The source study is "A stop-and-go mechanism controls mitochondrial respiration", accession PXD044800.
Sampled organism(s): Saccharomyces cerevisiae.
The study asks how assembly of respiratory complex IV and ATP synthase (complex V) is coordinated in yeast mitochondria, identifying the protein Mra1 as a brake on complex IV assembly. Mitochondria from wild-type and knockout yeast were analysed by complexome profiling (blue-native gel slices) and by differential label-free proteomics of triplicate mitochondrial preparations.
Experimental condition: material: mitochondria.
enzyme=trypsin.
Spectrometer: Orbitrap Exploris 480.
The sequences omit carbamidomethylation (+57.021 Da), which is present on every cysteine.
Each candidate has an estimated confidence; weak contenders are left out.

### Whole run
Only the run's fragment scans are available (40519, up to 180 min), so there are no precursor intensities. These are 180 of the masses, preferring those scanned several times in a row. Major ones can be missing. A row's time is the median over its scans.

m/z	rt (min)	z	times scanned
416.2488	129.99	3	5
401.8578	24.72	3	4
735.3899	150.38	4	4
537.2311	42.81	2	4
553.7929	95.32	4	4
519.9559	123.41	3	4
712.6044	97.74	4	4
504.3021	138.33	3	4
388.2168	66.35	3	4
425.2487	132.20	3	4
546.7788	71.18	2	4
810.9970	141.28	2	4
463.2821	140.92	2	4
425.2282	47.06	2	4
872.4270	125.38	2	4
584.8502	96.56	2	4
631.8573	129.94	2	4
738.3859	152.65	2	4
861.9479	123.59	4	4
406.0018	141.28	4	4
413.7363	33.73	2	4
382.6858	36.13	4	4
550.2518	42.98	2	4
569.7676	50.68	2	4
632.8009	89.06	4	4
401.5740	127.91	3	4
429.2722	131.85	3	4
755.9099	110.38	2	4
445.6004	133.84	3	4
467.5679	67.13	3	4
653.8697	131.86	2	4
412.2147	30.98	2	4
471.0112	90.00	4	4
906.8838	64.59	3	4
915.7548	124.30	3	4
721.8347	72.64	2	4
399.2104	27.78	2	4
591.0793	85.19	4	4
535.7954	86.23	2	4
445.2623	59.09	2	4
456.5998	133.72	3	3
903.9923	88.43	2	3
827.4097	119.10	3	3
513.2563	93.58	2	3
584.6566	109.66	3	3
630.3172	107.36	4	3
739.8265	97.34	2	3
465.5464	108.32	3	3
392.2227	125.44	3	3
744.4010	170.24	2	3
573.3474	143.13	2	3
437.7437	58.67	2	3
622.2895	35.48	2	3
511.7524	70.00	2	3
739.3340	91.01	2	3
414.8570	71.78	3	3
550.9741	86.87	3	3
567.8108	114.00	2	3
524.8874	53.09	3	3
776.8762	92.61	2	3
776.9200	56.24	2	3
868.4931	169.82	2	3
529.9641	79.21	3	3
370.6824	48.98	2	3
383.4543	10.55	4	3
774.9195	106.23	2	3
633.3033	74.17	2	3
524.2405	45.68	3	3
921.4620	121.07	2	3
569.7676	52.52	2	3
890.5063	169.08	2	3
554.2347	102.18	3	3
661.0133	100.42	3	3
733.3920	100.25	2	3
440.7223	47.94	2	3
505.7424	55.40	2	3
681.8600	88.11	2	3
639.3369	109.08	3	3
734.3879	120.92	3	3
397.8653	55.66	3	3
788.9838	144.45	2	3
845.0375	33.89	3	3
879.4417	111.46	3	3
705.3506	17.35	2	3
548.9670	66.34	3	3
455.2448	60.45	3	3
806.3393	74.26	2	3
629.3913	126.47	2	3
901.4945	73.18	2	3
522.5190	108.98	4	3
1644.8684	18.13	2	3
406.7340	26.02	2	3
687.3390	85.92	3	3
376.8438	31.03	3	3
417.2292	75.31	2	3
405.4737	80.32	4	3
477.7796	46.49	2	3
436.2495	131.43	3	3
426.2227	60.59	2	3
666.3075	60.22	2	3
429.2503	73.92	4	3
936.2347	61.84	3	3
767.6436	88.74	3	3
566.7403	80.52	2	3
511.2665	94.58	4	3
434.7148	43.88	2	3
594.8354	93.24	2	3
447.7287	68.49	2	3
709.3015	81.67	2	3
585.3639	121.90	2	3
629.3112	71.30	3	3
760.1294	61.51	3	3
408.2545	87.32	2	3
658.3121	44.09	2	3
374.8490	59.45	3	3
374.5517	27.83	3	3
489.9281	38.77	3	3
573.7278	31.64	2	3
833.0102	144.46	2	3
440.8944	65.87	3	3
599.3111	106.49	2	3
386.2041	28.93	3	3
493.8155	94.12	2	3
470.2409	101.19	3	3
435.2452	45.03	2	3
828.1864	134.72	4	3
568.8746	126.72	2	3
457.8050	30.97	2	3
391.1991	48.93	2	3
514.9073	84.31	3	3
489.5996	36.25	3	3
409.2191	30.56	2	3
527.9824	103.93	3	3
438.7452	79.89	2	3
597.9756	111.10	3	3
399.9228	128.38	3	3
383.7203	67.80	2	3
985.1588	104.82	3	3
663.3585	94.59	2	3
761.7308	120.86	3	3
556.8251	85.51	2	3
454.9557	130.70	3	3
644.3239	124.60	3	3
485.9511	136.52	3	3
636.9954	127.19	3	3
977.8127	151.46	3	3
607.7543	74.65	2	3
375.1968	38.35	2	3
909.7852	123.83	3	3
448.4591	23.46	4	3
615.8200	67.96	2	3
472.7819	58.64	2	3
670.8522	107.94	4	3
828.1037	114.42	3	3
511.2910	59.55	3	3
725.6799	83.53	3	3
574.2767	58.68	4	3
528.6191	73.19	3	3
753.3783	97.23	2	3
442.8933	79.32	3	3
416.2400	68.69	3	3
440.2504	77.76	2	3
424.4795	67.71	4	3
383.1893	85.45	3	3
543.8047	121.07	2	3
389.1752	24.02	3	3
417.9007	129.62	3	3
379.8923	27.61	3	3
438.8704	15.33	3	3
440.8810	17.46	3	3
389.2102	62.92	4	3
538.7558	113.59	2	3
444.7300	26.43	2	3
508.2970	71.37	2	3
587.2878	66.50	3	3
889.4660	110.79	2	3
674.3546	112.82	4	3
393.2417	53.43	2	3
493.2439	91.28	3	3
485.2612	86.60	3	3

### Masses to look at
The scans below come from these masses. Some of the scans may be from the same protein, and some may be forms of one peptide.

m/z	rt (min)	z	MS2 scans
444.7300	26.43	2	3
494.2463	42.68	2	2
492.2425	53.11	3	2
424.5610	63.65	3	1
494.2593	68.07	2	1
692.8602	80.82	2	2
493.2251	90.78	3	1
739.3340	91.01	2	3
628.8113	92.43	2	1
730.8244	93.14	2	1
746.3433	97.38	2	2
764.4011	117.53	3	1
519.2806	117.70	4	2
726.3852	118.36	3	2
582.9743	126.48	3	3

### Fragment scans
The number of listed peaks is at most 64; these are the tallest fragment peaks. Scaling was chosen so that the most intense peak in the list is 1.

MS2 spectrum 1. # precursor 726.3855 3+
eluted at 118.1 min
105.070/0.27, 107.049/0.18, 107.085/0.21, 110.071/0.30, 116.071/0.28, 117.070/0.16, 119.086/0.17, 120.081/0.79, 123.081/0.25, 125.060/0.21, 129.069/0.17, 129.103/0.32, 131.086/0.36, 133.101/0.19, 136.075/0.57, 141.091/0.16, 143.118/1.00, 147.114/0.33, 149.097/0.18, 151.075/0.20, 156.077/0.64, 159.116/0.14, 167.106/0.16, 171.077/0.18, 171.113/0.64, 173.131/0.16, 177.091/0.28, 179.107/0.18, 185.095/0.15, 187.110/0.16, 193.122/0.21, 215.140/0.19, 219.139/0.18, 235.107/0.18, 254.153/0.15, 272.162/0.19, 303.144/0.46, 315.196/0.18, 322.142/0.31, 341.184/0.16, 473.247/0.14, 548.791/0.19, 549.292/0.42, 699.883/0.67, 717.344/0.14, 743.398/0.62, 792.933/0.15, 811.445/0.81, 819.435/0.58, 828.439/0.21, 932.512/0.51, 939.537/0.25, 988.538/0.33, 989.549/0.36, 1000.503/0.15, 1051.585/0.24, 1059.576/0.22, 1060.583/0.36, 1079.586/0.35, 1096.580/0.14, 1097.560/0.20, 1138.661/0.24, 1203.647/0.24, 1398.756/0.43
Assignments: a2 143.118, y7 811.445, imm F 120.081, y12++ 699.883, y1 156.077, b2 171.113, y13++ 743.398, y15-H2O++ 819.435, imm Y 136.075, y2 303.144, y12 1398.756, y19++ 1060.583, int SYA 322.142, imm H 110.071, y8 939.537, y15++ 828.439, int IT 215.140, b3 272.162, int YA 235.107, int VS 187.110, b4-H2O 341.184, y14++ 792.933, b3-H2O 254.153, y4 473.247
Call: GITSYAVSPYAQKPLQGIFH
ID confidence: 0.99
From: Cytochrome b-c1 complex subunit 8, mitochondrial (QCR8, P08525)

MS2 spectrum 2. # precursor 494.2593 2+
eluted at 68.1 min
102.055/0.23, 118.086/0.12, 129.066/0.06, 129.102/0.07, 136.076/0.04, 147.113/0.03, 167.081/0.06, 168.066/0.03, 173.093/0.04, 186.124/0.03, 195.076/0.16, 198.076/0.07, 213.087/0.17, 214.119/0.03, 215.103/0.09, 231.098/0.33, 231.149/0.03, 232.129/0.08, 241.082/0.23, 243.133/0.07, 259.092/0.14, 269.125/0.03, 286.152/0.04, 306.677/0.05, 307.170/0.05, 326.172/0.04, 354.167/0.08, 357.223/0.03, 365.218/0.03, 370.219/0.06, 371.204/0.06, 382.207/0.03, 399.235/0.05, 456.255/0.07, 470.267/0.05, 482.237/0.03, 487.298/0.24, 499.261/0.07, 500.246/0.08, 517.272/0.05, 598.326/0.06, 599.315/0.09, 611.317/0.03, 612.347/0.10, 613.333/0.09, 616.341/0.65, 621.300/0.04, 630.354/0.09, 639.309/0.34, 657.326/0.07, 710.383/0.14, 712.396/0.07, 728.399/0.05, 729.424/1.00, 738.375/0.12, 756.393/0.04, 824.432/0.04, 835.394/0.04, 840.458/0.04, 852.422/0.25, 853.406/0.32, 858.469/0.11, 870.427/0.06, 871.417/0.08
Assignments: y6 729.424, y5 616.341, b5-H2O 639.309, a2 231.098, b7-NH3 853.406, b7-H2O 852.422, y4 487.298, b2-H2O 241.082, a1 102.055, b2 259.092, y1 118.086, b6-H2O 738.375, y7 858.469, y2-NH3 215.103, y5-NH3 599.315, b3-H2O 354.167, y2 232.129, int ERVN 499.261, int EL 243.133, b5 657.326, y6-NH3 712.396, int RVN 370.219, b7 870.427, y5-H2O 598.326, int LER 399.235, y4-NH3 470.267, y7-H2O 840.458, b6 756.393, int ER 286.152, y2-H2O 214.119, y6++ 365.218
Call: EELERVNV
ID confidence: 0.99
From: Cytochrome b-c1 complex subunit 8, mitochondrial (QCR8, P08525)

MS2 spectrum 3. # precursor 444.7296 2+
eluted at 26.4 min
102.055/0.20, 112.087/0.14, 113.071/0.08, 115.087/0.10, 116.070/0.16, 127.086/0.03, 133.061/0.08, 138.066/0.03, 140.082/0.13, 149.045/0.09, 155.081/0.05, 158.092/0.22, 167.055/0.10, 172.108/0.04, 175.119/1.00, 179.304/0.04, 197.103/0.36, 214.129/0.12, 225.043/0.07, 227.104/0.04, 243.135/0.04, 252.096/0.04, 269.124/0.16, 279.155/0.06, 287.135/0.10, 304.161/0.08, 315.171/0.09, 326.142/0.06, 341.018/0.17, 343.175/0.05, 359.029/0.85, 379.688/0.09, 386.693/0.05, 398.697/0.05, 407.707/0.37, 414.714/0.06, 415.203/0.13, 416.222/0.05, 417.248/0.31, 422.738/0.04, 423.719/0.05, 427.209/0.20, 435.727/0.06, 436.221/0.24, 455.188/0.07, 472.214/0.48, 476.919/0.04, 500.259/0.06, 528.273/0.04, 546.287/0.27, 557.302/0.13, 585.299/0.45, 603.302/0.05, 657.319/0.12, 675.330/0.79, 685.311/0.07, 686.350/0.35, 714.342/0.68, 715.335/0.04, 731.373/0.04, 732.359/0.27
Assignments: y1 175.119, y5 675.330, b6 714.342, b4 472.214, b5 585.299, y6-NH3++ 407.707, b2-NH3 197.103, a6 686.350, y3 417.248, y4 546.287, p-NH3++ 436.221, y1-NH3 158.092, imm E 102.055, imm R-NH3 112.087, a5 557.302, y5-H2O 657.319, b2 214.129, y2-NH3 287.135, y2 304.161, b4-NH3 455.188, b3-NH3 326.142, p-H2O++ 435.727, b3 343.175, y6++ 416.222, int EL 243.135, y4-H2O 528.273
Call: GREELER
ID confidence: 0.99
From: Cytochrome b-c1 complex subunit 8, mitochondrial (QCR8, P08525)

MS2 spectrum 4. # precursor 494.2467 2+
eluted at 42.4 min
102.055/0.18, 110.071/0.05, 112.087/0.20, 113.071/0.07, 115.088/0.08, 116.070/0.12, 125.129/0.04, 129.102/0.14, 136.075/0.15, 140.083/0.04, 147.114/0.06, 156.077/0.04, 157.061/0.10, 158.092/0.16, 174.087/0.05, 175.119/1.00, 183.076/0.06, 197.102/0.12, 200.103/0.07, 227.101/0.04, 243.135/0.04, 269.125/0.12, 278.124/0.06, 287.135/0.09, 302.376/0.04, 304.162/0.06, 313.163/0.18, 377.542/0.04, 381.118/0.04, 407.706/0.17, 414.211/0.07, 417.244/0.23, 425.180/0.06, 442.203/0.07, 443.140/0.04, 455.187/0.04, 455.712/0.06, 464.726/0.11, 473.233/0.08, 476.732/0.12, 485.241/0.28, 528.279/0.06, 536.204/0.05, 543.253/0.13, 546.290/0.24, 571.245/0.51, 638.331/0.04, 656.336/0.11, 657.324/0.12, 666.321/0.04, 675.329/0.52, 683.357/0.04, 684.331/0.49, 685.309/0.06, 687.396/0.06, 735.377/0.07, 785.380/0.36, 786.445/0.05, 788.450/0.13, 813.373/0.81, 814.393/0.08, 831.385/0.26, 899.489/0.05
Compared with scan 3, the neutral mass is about 99.03 Da heavier. Shared peaks include scan 3's y1, y2, y3, y4 and y5. Moved by the same mass: scan 3's b2 to 313.163 (b3 here), b3 to 442.203 (b4 here), b4 to 571.245 (b5 here), b5 to 684.331 (b6 here), b6 to 813.373 (b7 here).
Assignments: y1 175.119, b7 813.373, y5 675.329, b5 571.245, b6 684.331, a7 785.380, p-H2O++ 485.241, y4 546.290, y3 417.244, imm R-NH3 112.087, imm E 102.055, b3 313.163, y6-NH3++ 407.706, y1-NH3 158.092, a5 543.253, y5-H2O 657.324, a6 656.336, b2 157.061, y2-NH3 287.135, y6-NH3 814.393, b4 442.203, a4 414.211, y4-H2O 528.279, y2 304.162, b4-NH3 425.180, b6-H2O 666.321, int EL 243.135
Call: (fo)-AGREELER
ID confidence: 0.90
From: Cytochrome b-c1 complex subunit 8, mitochondrial (QCR8, P08525)

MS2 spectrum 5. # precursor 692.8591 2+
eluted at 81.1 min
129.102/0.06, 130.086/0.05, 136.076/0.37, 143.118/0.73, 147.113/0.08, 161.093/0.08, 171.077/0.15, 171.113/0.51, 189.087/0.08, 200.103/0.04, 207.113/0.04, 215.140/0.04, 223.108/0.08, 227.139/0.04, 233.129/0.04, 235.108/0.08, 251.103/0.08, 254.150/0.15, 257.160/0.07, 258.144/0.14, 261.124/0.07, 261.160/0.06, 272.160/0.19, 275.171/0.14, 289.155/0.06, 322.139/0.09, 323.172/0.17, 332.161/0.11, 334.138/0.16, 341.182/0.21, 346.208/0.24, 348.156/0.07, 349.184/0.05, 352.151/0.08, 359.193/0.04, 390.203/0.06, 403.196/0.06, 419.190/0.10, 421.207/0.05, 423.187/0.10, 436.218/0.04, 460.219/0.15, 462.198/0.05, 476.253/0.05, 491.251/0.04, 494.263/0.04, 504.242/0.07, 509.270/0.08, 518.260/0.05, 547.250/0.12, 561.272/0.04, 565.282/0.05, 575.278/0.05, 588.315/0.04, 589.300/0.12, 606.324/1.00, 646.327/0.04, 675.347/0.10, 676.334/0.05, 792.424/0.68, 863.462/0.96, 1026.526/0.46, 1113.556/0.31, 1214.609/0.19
Compared with scan 1, this peptide measures about 792.43 Da lighter. Recurring here: scan 1's b2 and b3. Moved by the same mass: that scan's y12 to 606.324 (y5 here).
Assignments: y5 606.324, y8 863.462, a2 143.118, y7 792.424, b2 171.113, y9 1026.526, imm Y 136.076, y10 1113.556, y3 346.208, b4-H2O 341.182, y11 1214.609, b3 272.160, int TSY-H2O 334.138, int TS-H2O 171.077, int PYAQ 460.219, b3-H2O 254.150, y2 275.171, y2-NH3 258.144, y5-NH3 589.300, int PYA 332.161, int SPYA 419.190, int TSYA 423.187, y6-H2O 675.347, int SYA 322.139, int YA 235.108, y4 509.270, y1 147.113, int TS 189.087, int SY-CO 223.108, int TSY 352.151, int SY 251.103, int TS-CO 161.093, b5-H2O 504.242, int PY 261.124, y2-H2O 257.160, int SPY 348.156, y1-H2O 129.102, int SYAV 421.207, y6-NH3 676.334, b6-H2O 575.278, y1-NH3 130.086, int YA-CO 207.113, b4 359.193, int PY-CO 233.129, int AQ 200.103, int IT 215.140
Call: GITSYAVSPYAQK
ID confidence: 0.99
From: Cytochrome b-c1 complex subunit 8, mitochondrial (QCR8, P08525)

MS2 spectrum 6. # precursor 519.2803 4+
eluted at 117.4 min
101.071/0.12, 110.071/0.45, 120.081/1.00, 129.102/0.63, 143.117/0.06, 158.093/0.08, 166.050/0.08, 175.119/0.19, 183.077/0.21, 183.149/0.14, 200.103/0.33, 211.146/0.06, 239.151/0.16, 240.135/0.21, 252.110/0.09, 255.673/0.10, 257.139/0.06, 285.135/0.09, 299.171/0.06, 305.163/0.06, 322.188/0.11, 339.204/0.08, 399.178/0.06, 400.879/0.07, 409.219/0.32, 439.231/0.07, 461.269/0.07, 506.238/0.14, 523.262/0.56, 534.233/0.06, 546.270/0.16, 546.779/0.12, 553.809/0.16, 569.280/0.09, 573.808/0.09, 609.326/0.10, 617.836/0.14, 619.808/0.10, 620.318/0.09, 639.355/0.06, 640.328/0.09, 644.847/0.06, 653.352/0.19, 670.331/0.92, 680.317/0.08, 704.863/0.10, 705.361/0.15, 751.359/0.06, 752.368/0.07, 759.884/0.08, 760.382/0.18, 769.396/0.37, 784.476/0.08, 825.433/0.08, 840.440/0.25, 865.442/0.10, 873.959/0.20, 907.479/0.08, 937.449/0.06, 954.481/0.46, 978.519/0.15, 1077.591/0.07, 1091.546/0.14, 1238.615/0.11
Assignments: imm F 120.081, y5 670.331, y4 523.262, y8 954.481, imm H 110.071, y6 769.396, b2 200.103, y3 409.219, y7 840.440, b2-NH3 183.077, y15++ 873.959, y1 175.119, b12++ 653.352, y13-NH3++ 760.382, y9++ 546.270, y12++ isotope 705.361, y9 1091.546, y4-NH3 506.238, int PL-CO 183.149, b11++ 617.836, imm Q 101.071, y10 1238.615, y2 322.188, y12++ 704.863, y10++ 619.808, b11-NH3++ 609.326, y15-NH3++ 865.442, int HN 252.110, int FH 285.135, y13-H2O++ 759.884, y14++ 825.433, y1-NH3 158.093, int PLQ 339.204, y6-NH3 752.368, b12-NH3++ 644.847, y2-NH3 305.163, int PL 211.146, int FHN 399.178, int FH-CO 257.139, y8-NH3 937.449, int LQG 299.171
Call: AQKPLQGIFHNAVFNSFR
ID confidence: 0.99
From: Cytochrome b-c1 complex subunit 8, mitochondrial (QCR8, P08525)

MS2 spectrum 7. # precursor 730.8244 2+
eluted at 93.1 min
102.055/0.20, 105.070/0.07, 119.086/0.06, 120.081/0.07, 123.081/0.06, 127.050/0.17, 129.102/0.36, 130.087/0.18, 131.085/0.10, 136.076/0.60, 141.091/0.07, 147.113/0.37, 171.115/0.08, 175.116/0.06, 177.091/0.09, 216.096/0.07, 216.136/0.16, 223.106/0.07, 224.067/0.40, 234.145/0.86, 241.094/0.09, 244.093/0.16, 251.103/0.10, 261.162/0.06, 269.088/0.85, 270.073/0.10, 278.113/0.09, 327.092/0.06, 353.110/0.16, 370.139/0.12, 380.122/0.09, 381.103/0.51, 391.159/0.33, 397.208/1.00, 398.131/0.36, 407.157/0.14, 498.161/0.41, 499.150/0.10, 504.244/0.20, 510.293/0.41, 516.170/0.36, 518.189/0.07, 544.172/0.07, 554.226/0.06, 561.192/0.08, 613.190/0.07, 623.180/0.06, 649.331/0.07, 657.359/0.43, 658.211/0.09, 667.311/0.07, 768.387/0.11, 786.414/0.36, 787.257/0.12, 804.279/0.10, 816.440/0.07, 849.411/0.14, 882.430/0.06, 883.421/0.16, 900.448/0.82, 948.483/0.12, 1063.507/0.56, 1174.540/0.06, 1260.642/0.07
Assignments: y3 397.208, y2 234.145, b3 269.088, y7 900.448, imm Y 136.076, y8 1063.507, b4-NH3 381.103, y5 657.359, y4 510.293, y1 147.113, y1-H2O 129.102, b4 398.131, int NEF 391.159, int NEFL 504.244, imm E 102.055, y1-NH3 130.087, a2 127.050, int NE 244.093, y2-H2O 216.136, y7-NH3 883.421, int NEY 407.157, b7-NH3 787.257, a4 370.139, y6-H2O 768.387, b7 804.279, int YS 251.103, int YN 278.113, b6-NH3 658.211, a3 241.094, b4-H2O 380.122, b5 561.192, b5-NH3 544.172, imm F 120.081, int NE-CO 216.096, int YS-CO 223.106, int FL 261.162, y7-H2O 882.430, int YNEF 554.226, y9-H2O 1174.540
Call: N(-nh3)GNEYNEFLYSK
ID confidence: 0.20
Runners-up: NGN(-nh3)EYNEFLYSK - 0.20
Localization is not certain.
From: Cytochrome b-c1 complex subunit 8, mitochondrial (QCR8, P08525), if the peptide is right

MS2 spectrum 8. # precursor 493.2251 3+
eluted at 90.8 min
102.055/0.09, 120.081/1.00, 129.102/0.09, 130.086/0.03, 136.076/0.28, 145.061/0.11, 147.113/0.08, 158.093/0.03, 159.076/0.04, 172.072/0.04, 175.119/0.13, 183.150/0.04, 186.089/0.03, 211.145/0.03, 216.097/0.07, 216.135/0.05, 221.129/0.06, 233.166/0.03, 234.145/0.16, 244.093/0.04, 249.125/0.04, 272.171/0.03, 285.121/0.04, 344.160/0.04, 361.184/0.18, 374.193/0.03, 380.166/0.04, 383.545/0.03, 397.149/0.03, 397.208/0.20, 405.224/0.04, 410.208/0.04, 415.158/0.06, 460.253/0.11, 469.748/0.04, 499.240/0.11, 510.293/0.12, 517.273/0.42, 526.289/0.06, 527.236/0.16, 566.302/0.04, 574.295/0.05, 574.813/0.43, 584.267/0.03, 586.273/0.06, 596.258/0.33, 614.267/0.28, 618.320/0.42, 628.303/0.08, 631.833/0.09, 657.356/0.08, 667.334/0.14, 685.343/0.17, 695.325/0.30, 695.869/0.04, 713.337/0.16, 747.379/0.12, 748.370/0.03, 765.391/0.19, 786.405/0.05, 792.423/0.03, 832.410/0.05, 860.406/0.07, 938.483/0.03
Assignments: imm F 120.081, imm Y 136.076, y3 397.208, y2 234.145, y4 510.293, imm E 102.055, y1-H2O 129.102, y1 147.113, y5 657.356, b4 415.158, y2-H2O 216.135, y6 786.405, b2 172.072, y1-NH3 130.086, b4-H2O 397.149
Call: NGNEYNEFLYSK
ID confidence: 0.99
From: Cytochrome b-c1 complex subunit 8, mitochondrial (QCR8, P08525)

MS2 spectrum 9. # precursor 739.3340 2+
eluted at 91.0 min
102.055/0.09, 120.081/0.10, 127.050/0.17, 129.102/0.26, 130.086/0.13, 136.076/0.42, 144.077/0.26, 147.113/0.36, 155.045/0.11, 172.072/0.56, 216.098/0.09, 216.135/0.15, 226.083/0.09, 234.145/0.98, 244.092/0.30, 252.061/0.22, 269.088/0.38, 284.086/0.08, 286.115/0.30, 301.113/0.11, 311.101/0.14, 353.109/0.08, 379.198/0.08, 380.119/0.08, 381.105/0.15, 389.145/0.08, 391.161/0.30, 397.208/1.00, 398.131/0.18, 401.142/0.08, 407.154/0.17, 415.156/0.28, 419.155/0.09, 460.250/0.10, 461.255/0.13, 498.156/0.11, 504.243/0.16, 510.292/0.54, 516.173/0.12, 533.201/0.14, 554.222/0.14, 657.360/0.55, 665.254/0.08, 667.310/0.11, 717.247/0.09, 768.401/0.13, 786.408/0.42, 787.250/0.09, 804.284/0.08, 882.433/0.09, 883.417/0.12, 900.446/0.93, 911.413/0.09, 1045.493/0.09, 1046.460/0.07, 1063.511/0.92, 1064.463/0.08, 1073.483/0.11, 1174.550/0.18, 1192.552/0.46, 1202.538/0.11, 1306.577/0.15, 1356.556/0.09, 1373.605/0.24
The same neutral mass as scan 8, in a different charge state and at about the same time. Shared peaks include that scan's b2, b4, y1, y2, y3, y4, y5 and y6.
Assignments: y3 397.208, y2 234.145, y7 900.446, y8 1063.511, b2 172.072, y5 657.360, y4 510.292, y9 1192.552, imm Y 136.076, y6 786.408, b3-NH3 269.088, y1 147.113, int NE 244.092, b3 286.115, int NEF 391.161, b4 415.156, y1-H2O 129.102, a2 144.077, b4-NH3 398.131, y9-H2O 1174.550, int NEY 407.154, int NEFL 504.243, y2-H2O 216.135, int YNEF 554.222, y1-NH3 130.086, y7-NH3 883.417, b2-NH3 155.045, int GNE 301.113, imm F 120.081, imm E 102.055, int NE-H2O 226.083, int NE-CO 216.098, y7-H2O 882.433, y8-H2O 1045.493, y3-H2O 379.198, b7-NH3 804.284, int NEY-H2O 389.145
Call: NGNEYNEFLYSK
ID confidence: 0.99
From: Cytochrome b-c1 complex subunit 8, mitochondrial (QCR8, P08525)

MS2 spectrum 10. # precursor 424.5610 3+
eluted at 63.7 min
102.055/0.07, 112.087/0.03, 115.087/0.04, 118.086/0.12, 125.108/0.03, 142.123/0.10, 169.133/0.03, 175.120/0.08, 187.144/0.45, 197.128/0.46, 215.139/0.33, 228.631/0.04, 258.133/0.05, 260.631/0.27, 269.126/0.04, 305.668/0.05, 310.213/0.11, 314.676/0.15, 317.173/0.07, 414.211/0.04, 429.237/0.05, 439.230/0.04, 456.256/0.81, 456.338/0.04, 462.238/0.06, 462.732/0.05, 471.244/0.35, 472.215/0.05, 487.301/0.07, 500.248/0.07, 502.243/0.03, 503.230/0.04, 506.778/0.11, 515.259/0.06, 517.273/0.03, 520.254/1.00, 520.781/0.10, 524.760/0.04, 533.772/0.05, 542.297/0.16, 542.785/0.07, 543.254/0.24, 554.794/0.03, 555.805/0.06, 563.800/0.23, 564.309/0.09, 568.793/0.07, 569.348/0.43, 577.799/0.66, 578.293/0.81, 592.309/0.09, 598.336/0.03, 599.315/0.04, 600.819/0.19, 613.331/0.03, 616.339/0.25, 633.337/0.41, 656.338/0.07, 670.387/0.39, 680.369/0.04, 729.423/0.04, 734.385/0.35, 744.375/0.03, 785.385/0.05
Compared with scan 2, this peptide measures about 284.16 Da heavier. The peaks in common include that scan's y1, y4, y5 and y6. Moved by the same mass: that scan's b2 to 543.254 (b5 here).
Assignments: b10++ 577.799, b8++ 471.244, y5 616.339, b5 543.254, y9-NH3++ 563.800, y10++ 600.819, y1 118.086, b9++ 520.781, y10-NH3++ 592.309, b6 656.338, y4 487.301, imm E 102.055, b10-H2O++ 568.793, b8-H2O++ 462.238, a5 515.259, b8-NH3++ 462.732, int GREE 472.215, b7 785.385, y6 729.423, y5-NH3 599.315, b4 414.211, y5-H2O 598.336, imm R-NH3 112.087
Call: AGREELERVNV
ID confidence: 0.99
From: Cytochrome b-c1 complex subunit 8, mitochondrial (QCR8, P08525)

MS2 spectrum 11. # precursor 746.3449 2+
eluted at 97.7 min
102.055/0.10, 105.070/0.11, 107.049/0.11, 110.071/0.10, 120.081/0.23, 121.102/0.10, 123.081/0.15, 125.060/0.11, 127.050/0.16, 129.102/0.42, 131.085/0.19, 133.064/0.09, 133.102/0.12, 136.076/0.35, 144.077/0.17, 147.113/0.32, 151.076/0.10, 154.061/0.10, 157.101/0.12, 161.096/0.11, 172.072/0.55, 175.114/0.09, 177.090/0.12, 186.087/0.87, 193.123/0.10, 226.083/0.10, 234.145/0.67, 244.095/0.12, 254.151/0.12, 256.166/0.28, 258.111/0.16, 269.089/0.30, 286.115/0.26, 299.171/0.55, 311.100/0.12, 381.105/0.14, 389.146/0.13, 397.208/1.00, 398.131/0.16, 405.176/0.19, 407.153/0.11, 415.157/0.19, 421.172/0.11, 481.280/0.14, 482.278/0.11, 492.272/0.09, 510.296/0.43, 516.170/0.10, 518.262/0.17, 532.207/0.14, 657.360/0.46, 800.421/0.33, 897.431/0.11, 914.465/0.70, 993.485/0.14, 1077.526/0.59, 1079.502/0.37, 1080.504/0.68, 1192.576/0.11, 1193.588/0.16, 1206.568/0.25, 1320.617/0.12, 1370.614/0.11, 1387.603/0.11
Against scan 8, this peptide measures about 14.02 Da heavier. The peaks in common include that scan's b2, b4, y1, y2, y3, y4 and y5. Shifted by that mass: scan 8's y6 to 800.421.
Assignments: y3 397.208, y7 914.465, y2 234.145, y8 1077.526, b2 172.072, y5 657.360, y4 510.296, y1-H2O 129.102, imm Y 136.076, y6 800.421, y1 147.113, b3-NH3 269.089, b3 286.115, y9 1206.568, imm F 120.081, b4 415.157, int NE(me)F 405.176, int NE(me)FL 518.262, a2 144.077, int NE(me) 258.111, b4-NH3 398.131, int NE 244.095, y10 1320.617, int YNE(me) 421.172, y7-NH3 897.431, imm E 102.055, int NE-H2O 226.083, b2-H2O 154.061
Call: NGNEYNE(me)FLYSK
ID confidence: 0.90
From: Cytochrome b-c1 complex subunit 8, mitochondrial (QCR8, P08525)

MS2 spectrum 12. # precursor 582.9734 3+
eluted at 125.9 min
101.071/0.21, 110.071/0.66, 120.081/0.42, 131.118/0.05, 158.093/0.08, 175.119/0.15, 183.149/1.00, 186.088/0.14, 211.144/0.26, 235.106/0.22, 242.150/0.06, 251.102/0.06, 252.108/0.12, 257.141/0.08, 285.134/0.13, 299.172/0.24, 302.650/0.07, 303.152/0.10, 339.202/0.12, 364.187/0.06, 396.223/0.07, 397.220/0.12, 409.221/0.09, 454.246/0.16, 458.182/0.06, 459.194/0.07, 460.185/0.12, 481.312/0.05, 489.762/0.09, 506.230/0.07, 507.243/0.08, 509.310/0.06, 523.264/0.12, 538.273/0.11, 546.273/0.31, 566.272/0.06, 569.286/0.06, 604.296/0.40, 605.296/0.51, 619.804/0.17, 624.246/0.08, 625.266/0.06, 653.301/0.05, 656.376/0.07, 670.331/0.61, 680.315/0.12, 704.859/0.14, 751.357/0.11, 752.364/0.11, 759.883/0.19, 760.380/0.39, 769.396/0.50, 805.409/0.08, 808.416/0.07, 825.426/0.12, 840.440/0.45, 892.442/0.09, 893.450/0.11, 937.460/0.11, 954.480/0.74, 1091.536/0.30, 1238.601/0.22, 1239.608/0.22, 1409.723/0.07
Relative to scan 6, the neutral mass is about 327.19 Da lighter. Recurring here: scan 6's y7, y8, y9, y9++, y10, y10++, y12++ and y14++. Moved by the same mass, divided by the ion's charge: scan 6's b11++ to 454.246 (b8++ here), b12++ to 489.762 (b9++ here).
Assignments: a2 183.149, y8 954.480, imm H 110.071, y5 670.331, y6 769.396, y7 840.440, imm F 120.081, y13-NH3++ 760.380, y9++ 546.273, y9 1091.536, b2 211.144, int LQG 299.172, y10 isotope 1239.608, int SF 235.106, y10 1238.601, imm Q 101.071, y13-H2O++ 759.883, y10++ 619.804, b8++ 454.246, y1 175.119, int QG 186.088, y12++ 704.859, int FH 285.134, y4 523.264, int HN 252.108, b3 339.202, y14++ 825.426, b7++ 397.220, y8-NH3 937.460, y6-NH3 752.364, b9++ 489.762, y3 409.221, int FH-CO 257.141, y1-NH3 158.093, b6 656.376, b4 396.223, y4-NH3 506.230, int LQ 242.150, b5 509.310, y5-NH3 653.301, a5 481.312
Call: PLQGIFHNAVFNSFR
ID confidence: 0.99
From: Cytochrome b-c1 complex subunit 8, mitochondrial (QCR8, P08525)

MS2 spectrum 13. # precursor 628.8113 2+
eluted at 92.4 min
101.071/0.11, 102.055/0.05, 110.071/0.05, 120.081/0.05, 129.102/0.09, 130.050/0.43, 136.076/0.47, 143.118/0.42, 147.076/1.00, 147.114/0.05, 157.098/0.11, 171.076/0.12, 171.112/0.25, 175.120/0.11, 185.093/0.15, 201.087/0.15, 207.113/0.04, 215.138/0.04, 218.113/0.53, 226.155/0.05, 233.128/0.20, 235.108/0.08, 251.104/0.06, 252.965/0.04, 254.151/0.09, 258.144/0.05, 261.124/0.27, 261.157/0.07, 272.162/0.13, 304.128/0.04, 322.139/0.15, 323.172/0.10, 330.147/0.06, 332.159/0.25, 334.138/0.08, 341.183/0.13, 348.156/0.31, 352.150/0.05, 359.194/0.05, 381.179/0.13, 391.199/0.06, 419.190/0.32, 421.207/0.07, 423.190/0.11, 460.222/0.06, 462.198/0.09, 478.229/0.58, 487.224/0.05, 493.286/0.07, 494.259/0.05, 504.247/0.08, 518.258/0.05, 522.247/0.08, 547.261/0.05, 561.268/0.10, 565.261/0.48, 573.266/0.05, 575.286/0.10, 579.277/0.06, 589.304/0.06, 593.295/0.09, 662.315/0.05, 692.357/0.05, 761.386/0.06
Compared with scan 5, this peptide measures about 128.10 Da lighter. Recurring here: that scan's b2, b3 and b4. Shifted by that mass: that scan's y2 to 147.076 (y1 here), y3 to 218.113 (y2 here), y4 to 381.179 (y3 here), y5 to 478.229 (y4 here).
Assignments: y1 147.076, y4 478.229, y2 218.113, y5 565.261, imm Y 136.076, y1-NH3 130.050, a2 143.118, int SPYA 419.190, int SPY 348.156, int PY 261.124, b2 171.112, int PYA 332.159, int PY-CO 233.128, int SP 185.093, y2-NH3 201.087, int SYA 322.139, b3 272.162, y3 381.179, b4-H2O 341.183, int TSYA 423.190, imm Q 101.071, int SP-CO 157.098, b6-H2O 575.286, b6 593.295, b3-H2O 254.151, int YA 235.108, int TSY-H2O 334.138, b5-H2O 504.247, b5 522.247, int SYAV 421.207, y4-H2O 460.222, int SY 251.104, b8-H2O 761.386, int SPY-H2O 330.147, int AVS 258.144, y5-H2O 547.261, int TSY 352.150, b7 692.357, a5 494.259, b4 359.194, int SYA-H2O 304.128, int IT 215.138, int YA-CO 207.113
Call: GITSYAVSPYAQ
ID confidence: 0.99
From: Cytochrome b-c1 complex subunit 8, mitochondrial (QCR8, P08525)

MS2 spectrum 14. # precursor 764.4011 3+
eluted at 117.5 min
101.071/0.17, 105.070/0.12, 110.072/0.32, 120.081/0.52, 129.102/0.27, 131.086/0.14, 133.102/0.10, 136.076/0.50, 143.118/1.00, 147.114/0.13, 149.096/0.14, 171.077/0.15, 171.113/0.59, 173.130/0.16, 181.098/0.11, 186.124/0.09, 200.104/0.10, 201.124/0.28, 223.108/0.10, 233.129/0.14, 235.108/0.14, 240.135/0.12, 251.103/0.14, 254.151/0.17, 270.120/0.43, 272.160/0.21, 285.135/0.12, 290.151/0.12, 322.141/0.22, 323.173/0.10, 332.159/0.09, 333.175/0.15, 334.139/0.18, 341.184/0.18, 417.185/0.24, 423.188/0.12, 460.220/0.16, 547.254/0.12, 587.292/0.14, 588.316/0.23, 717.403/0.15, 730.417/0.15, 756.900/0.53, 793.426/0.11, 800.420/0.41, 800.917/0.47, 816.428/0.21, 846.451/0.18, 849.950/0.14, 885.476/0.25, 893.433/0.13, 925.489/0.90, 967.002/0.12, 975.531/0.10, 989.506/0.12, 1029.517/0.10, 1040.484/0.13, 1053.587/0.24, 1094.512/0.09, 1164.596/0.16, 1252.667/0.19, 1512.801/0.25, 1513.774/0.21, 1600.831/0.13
Against scan 1, this peptide measures about 114.05 Da heavier. The peaks in common include that scan's b2 and b3. Moved by the same mass: that scan's y1 to 270.120 (y2 here), y2 to 417.185 (y3 here), y4 to 587.292 (y5 here), y7 to 925.489 (y8 here), y8 to 1053.587 (y9 here).
Assignments: a2 143.118, y8 925.489, b2 171.113, y13++ 756.900, imm F 120.081, imm Y 136.076, y14++ isotope 800.917, y2 270.120, y14++ 800.420, imm H 110.072, y13 1512.801, y16++ 885.476, y9 1053.587, y3 417.185, int PYAQK 588.316, int SYA 322.141, b3 272.160, y11 1252.667, b4-H2O 341.184, imm Q 101.071, b3-H2O 254.151, int PYAQ 460.220, y10-NH3 1164.596, int YA 235.108, y15++ 849.950, y5 587.292, int SY 251.103, int FH 285.135, int TSYA 423.188, y17++ 967.002, int AQ 200.104, int SY-CO 223.108, int PYA 332.159
Call: GITSYAVSPYAQKPLQGIFHN
ID confidence: 0.99
From: Cytochrome b-c1 complex subunit 8, mitochondrial (QCR8, P08525)

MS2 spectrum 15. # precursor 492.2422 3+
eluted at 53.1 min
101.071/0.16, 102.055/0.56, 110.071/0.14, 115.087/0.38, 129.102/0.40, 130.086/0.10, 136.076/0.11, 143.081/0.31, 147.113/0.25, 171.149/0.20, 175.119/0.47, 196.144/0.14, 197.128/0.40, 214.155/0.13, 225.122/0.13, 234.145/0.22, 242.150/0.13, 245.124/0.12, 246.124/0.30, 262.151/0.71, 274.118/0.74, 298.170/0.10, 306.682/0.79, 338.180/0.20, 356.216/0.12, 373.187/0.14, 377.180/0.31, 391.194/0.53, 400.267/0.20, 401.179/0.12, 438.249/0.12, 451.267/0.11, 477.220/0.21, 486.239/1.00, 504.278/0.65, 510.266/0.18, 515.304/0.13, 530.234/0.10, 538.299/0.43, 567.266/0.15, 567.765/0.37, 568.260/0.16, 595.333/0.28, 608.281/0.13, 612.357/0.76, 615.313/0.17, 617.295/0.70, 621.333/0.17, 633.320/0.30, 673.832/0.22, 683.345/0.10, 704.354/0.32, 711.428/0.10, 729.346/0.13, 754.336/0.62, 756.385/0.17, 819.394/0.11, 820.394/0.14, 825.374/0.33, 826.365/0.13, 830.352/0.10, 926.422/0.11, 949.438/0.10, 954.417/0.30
Assignments: p-H2O+++ 486.239, y2 262.151, y10++ 617.295, y4 504.278, b6-NH3 754.336, imm E 102.055, y3 391.194, y1 175.119, b7-NH3 825.374, y6 704.354, b6-H2O++ 377.180, y5 633.320, b8-NH3 954.417, y11++ 673.832, b8-H2O++ 477.220, b4-NH3 510.266, y5-H2O 615.313, a1 101.071, y3-H2O 373.187, b2-NH3 225.122, a2 214.155, y10-H2O++ 608.281, b2 242.150, y2-NH3 245.124, int REN(deam) 401.179
Call: QLEREN(deam)AELESR
ID confidence: 0.95

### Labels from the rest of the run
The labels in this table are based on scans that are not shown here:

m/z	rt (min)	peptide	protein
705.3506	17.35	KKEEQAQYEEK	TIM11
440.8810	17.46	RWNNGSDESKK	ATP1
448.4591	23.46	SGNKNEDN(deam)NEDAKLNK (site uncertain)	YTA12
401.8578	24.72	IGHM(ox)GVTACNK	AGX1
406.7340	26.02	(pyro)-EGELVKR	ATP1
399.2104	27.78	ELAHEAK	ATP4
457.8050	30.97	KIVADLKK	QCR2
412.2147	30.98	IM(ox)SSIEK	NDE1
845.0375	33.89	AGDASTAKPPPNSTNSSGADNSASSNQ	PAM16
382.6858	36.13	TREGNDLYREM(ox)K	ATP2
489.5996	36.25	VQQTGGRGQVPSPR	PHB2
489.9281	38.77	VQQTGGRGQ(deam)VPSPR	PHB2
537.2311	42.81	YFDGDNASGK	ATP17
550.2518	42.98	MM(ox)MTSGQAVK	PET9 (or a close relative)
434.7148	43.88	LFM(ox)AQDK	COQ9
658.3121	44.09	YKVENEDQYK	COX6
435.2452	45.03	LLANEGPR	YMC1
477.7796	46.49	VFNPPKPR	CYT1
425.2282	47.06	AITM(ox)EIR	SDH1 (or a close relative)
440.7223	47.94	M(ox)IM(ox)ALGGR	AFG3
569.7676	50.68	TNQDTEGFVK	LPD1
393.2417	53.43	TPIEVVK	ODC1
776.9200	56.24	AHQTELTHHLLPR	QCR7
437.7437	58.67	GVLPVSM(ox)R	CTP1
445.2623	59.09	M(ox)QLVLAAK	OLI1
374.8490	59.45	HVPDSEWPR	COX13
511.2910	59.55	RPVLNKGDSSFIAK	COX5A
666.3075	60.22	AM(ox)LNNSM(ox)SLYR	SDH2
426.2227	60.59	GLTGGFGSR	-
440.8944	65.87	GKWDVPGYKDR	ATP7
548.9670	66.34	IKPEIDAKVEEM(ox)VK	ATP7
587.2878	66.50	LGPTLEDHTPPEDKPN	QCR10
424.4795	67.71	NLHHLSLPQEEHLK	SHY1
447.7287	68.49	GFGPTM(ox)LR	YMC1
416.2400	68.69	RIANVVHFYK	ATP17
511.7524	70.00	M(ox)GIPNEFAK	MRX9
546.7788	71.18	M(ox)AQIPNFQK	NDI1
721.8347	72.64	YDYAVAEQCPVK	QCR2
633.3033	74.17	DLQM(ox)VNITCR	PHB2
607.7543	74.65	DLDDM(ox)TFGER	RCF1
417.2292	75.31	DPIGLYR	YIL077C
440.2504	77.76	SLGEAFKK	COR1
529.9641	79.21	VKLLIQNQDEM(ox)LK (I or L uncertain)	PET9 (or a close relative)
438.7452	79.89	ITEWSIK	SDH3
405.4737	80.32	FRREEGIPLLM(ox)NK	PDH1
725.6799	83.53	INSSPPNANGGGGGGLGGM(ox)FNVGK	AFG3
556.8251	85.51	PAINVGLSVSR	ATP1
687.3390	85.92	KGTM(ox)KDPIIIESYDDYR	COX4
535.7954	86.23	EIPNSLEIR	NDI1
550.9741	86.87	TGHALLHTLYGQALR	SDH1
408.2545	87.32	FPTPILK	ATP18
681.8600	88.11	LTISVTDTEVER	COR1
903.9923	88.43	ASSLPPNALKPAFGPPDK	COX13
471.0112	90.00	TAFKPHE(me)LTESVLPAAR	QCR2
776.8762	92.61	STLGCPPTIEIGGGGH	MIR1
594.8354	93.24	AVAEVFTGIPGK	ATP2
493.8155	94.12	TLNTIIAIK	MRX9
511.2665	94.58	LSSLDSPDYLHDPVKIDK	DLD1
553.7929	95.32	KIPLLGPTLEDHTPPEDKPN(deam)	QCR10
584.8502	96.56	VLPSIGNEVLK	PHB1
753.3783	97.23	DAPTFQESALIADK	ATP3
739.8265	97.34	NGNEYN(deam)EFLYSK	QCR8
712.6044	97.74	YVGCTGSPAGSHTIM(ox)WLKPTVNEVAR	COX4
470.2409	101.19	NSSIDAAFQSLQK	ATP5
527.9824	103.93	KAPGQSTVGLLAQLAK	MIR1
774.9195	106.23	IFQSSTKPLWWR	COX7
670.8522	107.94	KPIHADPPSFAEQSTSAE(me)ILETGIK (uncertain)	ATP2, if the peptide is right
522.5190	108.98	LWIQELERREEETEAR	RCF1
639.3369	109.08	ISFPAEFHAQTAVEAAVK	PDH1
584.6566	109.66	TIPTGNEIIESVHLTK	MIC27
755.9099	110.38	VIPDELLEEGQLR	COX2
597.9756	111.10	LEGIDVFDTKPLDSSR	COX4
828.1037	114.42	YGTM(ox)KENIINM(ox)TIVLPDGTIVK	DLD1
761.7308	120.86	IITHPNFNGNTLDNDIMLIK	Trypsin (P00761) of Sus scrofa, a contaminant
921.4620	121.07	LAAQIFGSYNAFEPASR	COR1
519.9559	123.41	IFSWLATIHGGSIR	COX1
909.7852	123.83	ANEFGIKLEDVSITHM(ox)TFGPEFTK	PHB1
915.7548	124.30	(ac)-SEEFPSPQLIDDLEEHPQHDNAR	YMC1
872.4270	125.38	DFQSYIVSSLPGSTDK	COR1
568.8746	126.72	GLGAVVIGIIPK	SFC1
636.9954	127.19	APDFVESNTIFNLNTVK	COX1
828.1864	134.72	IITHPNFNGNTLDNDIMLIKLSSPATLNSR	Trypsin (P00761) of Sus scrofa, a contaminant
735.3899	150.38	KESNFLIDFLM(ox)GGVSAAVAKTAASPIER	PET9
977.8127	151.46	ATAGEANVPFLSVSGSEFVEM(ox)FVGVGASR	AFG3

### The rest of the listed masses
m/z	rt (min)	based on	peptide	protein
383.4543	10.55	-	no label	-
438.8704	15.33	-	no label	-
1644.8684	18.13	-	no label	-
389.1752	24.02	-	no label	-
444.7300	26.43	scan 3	GREELER	QCR8
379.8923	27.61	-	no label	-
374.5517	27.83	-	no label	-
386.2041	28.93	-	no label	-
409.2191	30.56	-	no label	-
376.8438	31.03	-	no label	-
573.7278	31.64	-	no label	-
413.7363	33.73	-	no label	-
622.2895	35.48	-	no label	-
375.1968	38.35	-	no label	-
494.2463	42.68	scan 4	(fo)-AGREELER	QCR8
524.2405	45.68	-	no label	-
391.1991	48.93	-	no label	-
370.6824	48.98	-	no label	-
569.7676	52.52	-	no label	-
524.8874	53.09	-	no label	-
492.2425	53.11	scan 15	QLEREN(deam)AELESR	-
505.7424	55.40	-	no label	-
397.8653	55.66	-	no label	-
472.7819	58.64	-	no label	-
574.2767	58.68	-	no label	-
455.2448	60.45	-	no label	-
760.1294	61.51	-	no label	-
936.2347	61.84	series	likely an ethoxylated polymer, in a series with steps of C2H4O	-
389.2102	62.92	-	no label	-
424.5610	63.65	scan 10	AGREELERVNV	QCR8
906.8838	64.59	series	likely an ethoxylated polymer, in a series with steps of C2H4O	-
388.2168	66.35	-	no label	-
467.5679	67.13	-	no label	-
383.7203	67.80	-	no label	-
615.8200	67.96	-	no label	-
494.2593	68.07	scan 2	EELERVNV	QCR8
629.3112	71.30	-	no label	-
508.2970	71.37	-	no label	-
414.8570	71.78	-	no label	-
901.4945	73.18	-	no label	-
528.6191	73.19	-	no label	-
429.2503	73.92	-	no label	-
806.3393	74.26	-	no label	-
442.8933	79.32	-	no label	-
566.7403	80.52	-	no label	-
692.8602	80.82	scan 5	GITSYAVSPYAQK	QCR8
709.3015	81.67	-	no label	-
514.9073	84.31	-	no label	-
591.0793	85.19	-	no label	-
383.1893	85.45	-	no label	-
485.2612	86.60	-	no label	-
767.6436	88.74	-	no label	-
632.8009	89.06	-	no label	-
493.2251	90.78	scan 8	NGNEYNEFLYSK	QCR8
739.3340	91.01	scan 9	NGNEYNEFLYSK	QCR8
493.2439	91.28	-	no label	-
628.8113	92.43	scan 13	GITSYAVSPYAQ	QCR8
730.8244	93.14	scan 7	N(-nh3)GNEYNEFLYSK (only a guess)	QCR8, if the peptide is right
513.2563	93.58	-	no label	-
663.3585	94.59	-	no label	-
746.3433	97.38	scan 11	NGNEYNE(me)FLYSK	QCR8
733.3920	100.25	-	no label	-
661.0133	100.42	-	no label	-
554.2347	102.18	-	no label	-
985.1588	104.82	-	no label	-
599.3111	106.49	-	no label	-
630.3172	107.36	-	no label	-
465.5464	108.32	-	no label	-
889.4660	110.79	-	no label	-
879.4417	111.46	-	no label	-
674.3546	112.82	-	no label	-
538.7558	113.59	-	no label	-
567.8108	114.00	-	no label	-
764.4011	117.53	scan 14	GITSYAVSPYAQKPLQGIFHN	QCR8
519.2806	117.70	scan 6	AQKPLQGIFHNAVFNSFR	QCR8
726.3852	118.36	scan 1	GITSYAVSPYAQKPLQGIFH	QCR8
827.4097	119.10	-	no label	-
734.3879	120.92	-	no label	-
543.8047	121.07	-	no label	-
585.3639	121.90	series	likely an ethoxylated polymer, in a series with steps of C2H4O	-
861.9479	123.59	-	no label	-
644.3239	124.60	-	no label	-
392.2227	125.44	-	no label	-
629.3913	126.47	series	likely an ethoxylated polymer, in a series with steps of C2H4O	-
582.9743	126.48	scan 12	PLQGIFHNAVFNSFR	QCR8
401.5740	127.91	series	likely an ethoxylated polymer, in a series with steps of C2H4O	-
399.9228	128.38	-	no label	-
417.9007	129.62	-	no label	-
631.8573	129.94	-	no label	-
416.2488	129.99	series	likely an ethoxylated polymer, in a series with steps of C2H4O	-
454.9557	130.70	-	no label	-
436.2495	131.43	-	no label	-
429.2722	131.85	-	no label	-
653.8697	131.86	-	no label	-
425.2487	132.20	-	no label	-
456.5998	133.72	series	likely an ethoxylated polymer, in a series with steps of C2H4O	-
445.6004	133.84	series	likely an ethoxylated polymer, in a series with steps of C2H4O	-
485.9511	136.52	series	likely an ethoxylated polymer, in a series with steps of C2H4O	-
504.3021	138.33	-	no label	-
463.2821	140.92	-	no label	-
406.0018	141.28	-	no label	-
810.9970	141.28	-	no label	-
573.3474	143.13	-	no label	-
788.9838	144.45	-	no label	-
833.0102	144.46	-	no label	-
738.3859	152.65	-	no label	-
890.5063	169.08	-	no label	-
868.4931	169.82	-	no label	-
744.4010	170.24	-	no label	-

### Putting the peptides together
- Scans 1, 2, 3, 4, 5, 6, 8, 9, 10, 11, 12, 13 and 14: 11 peptides of Cytochrome b-c1 complex subunit 8, mitochondrial (QCR8, P08525). These scans cover residues 23-50 and 72-94 of its 94 residues. Scan 7 may belong here too.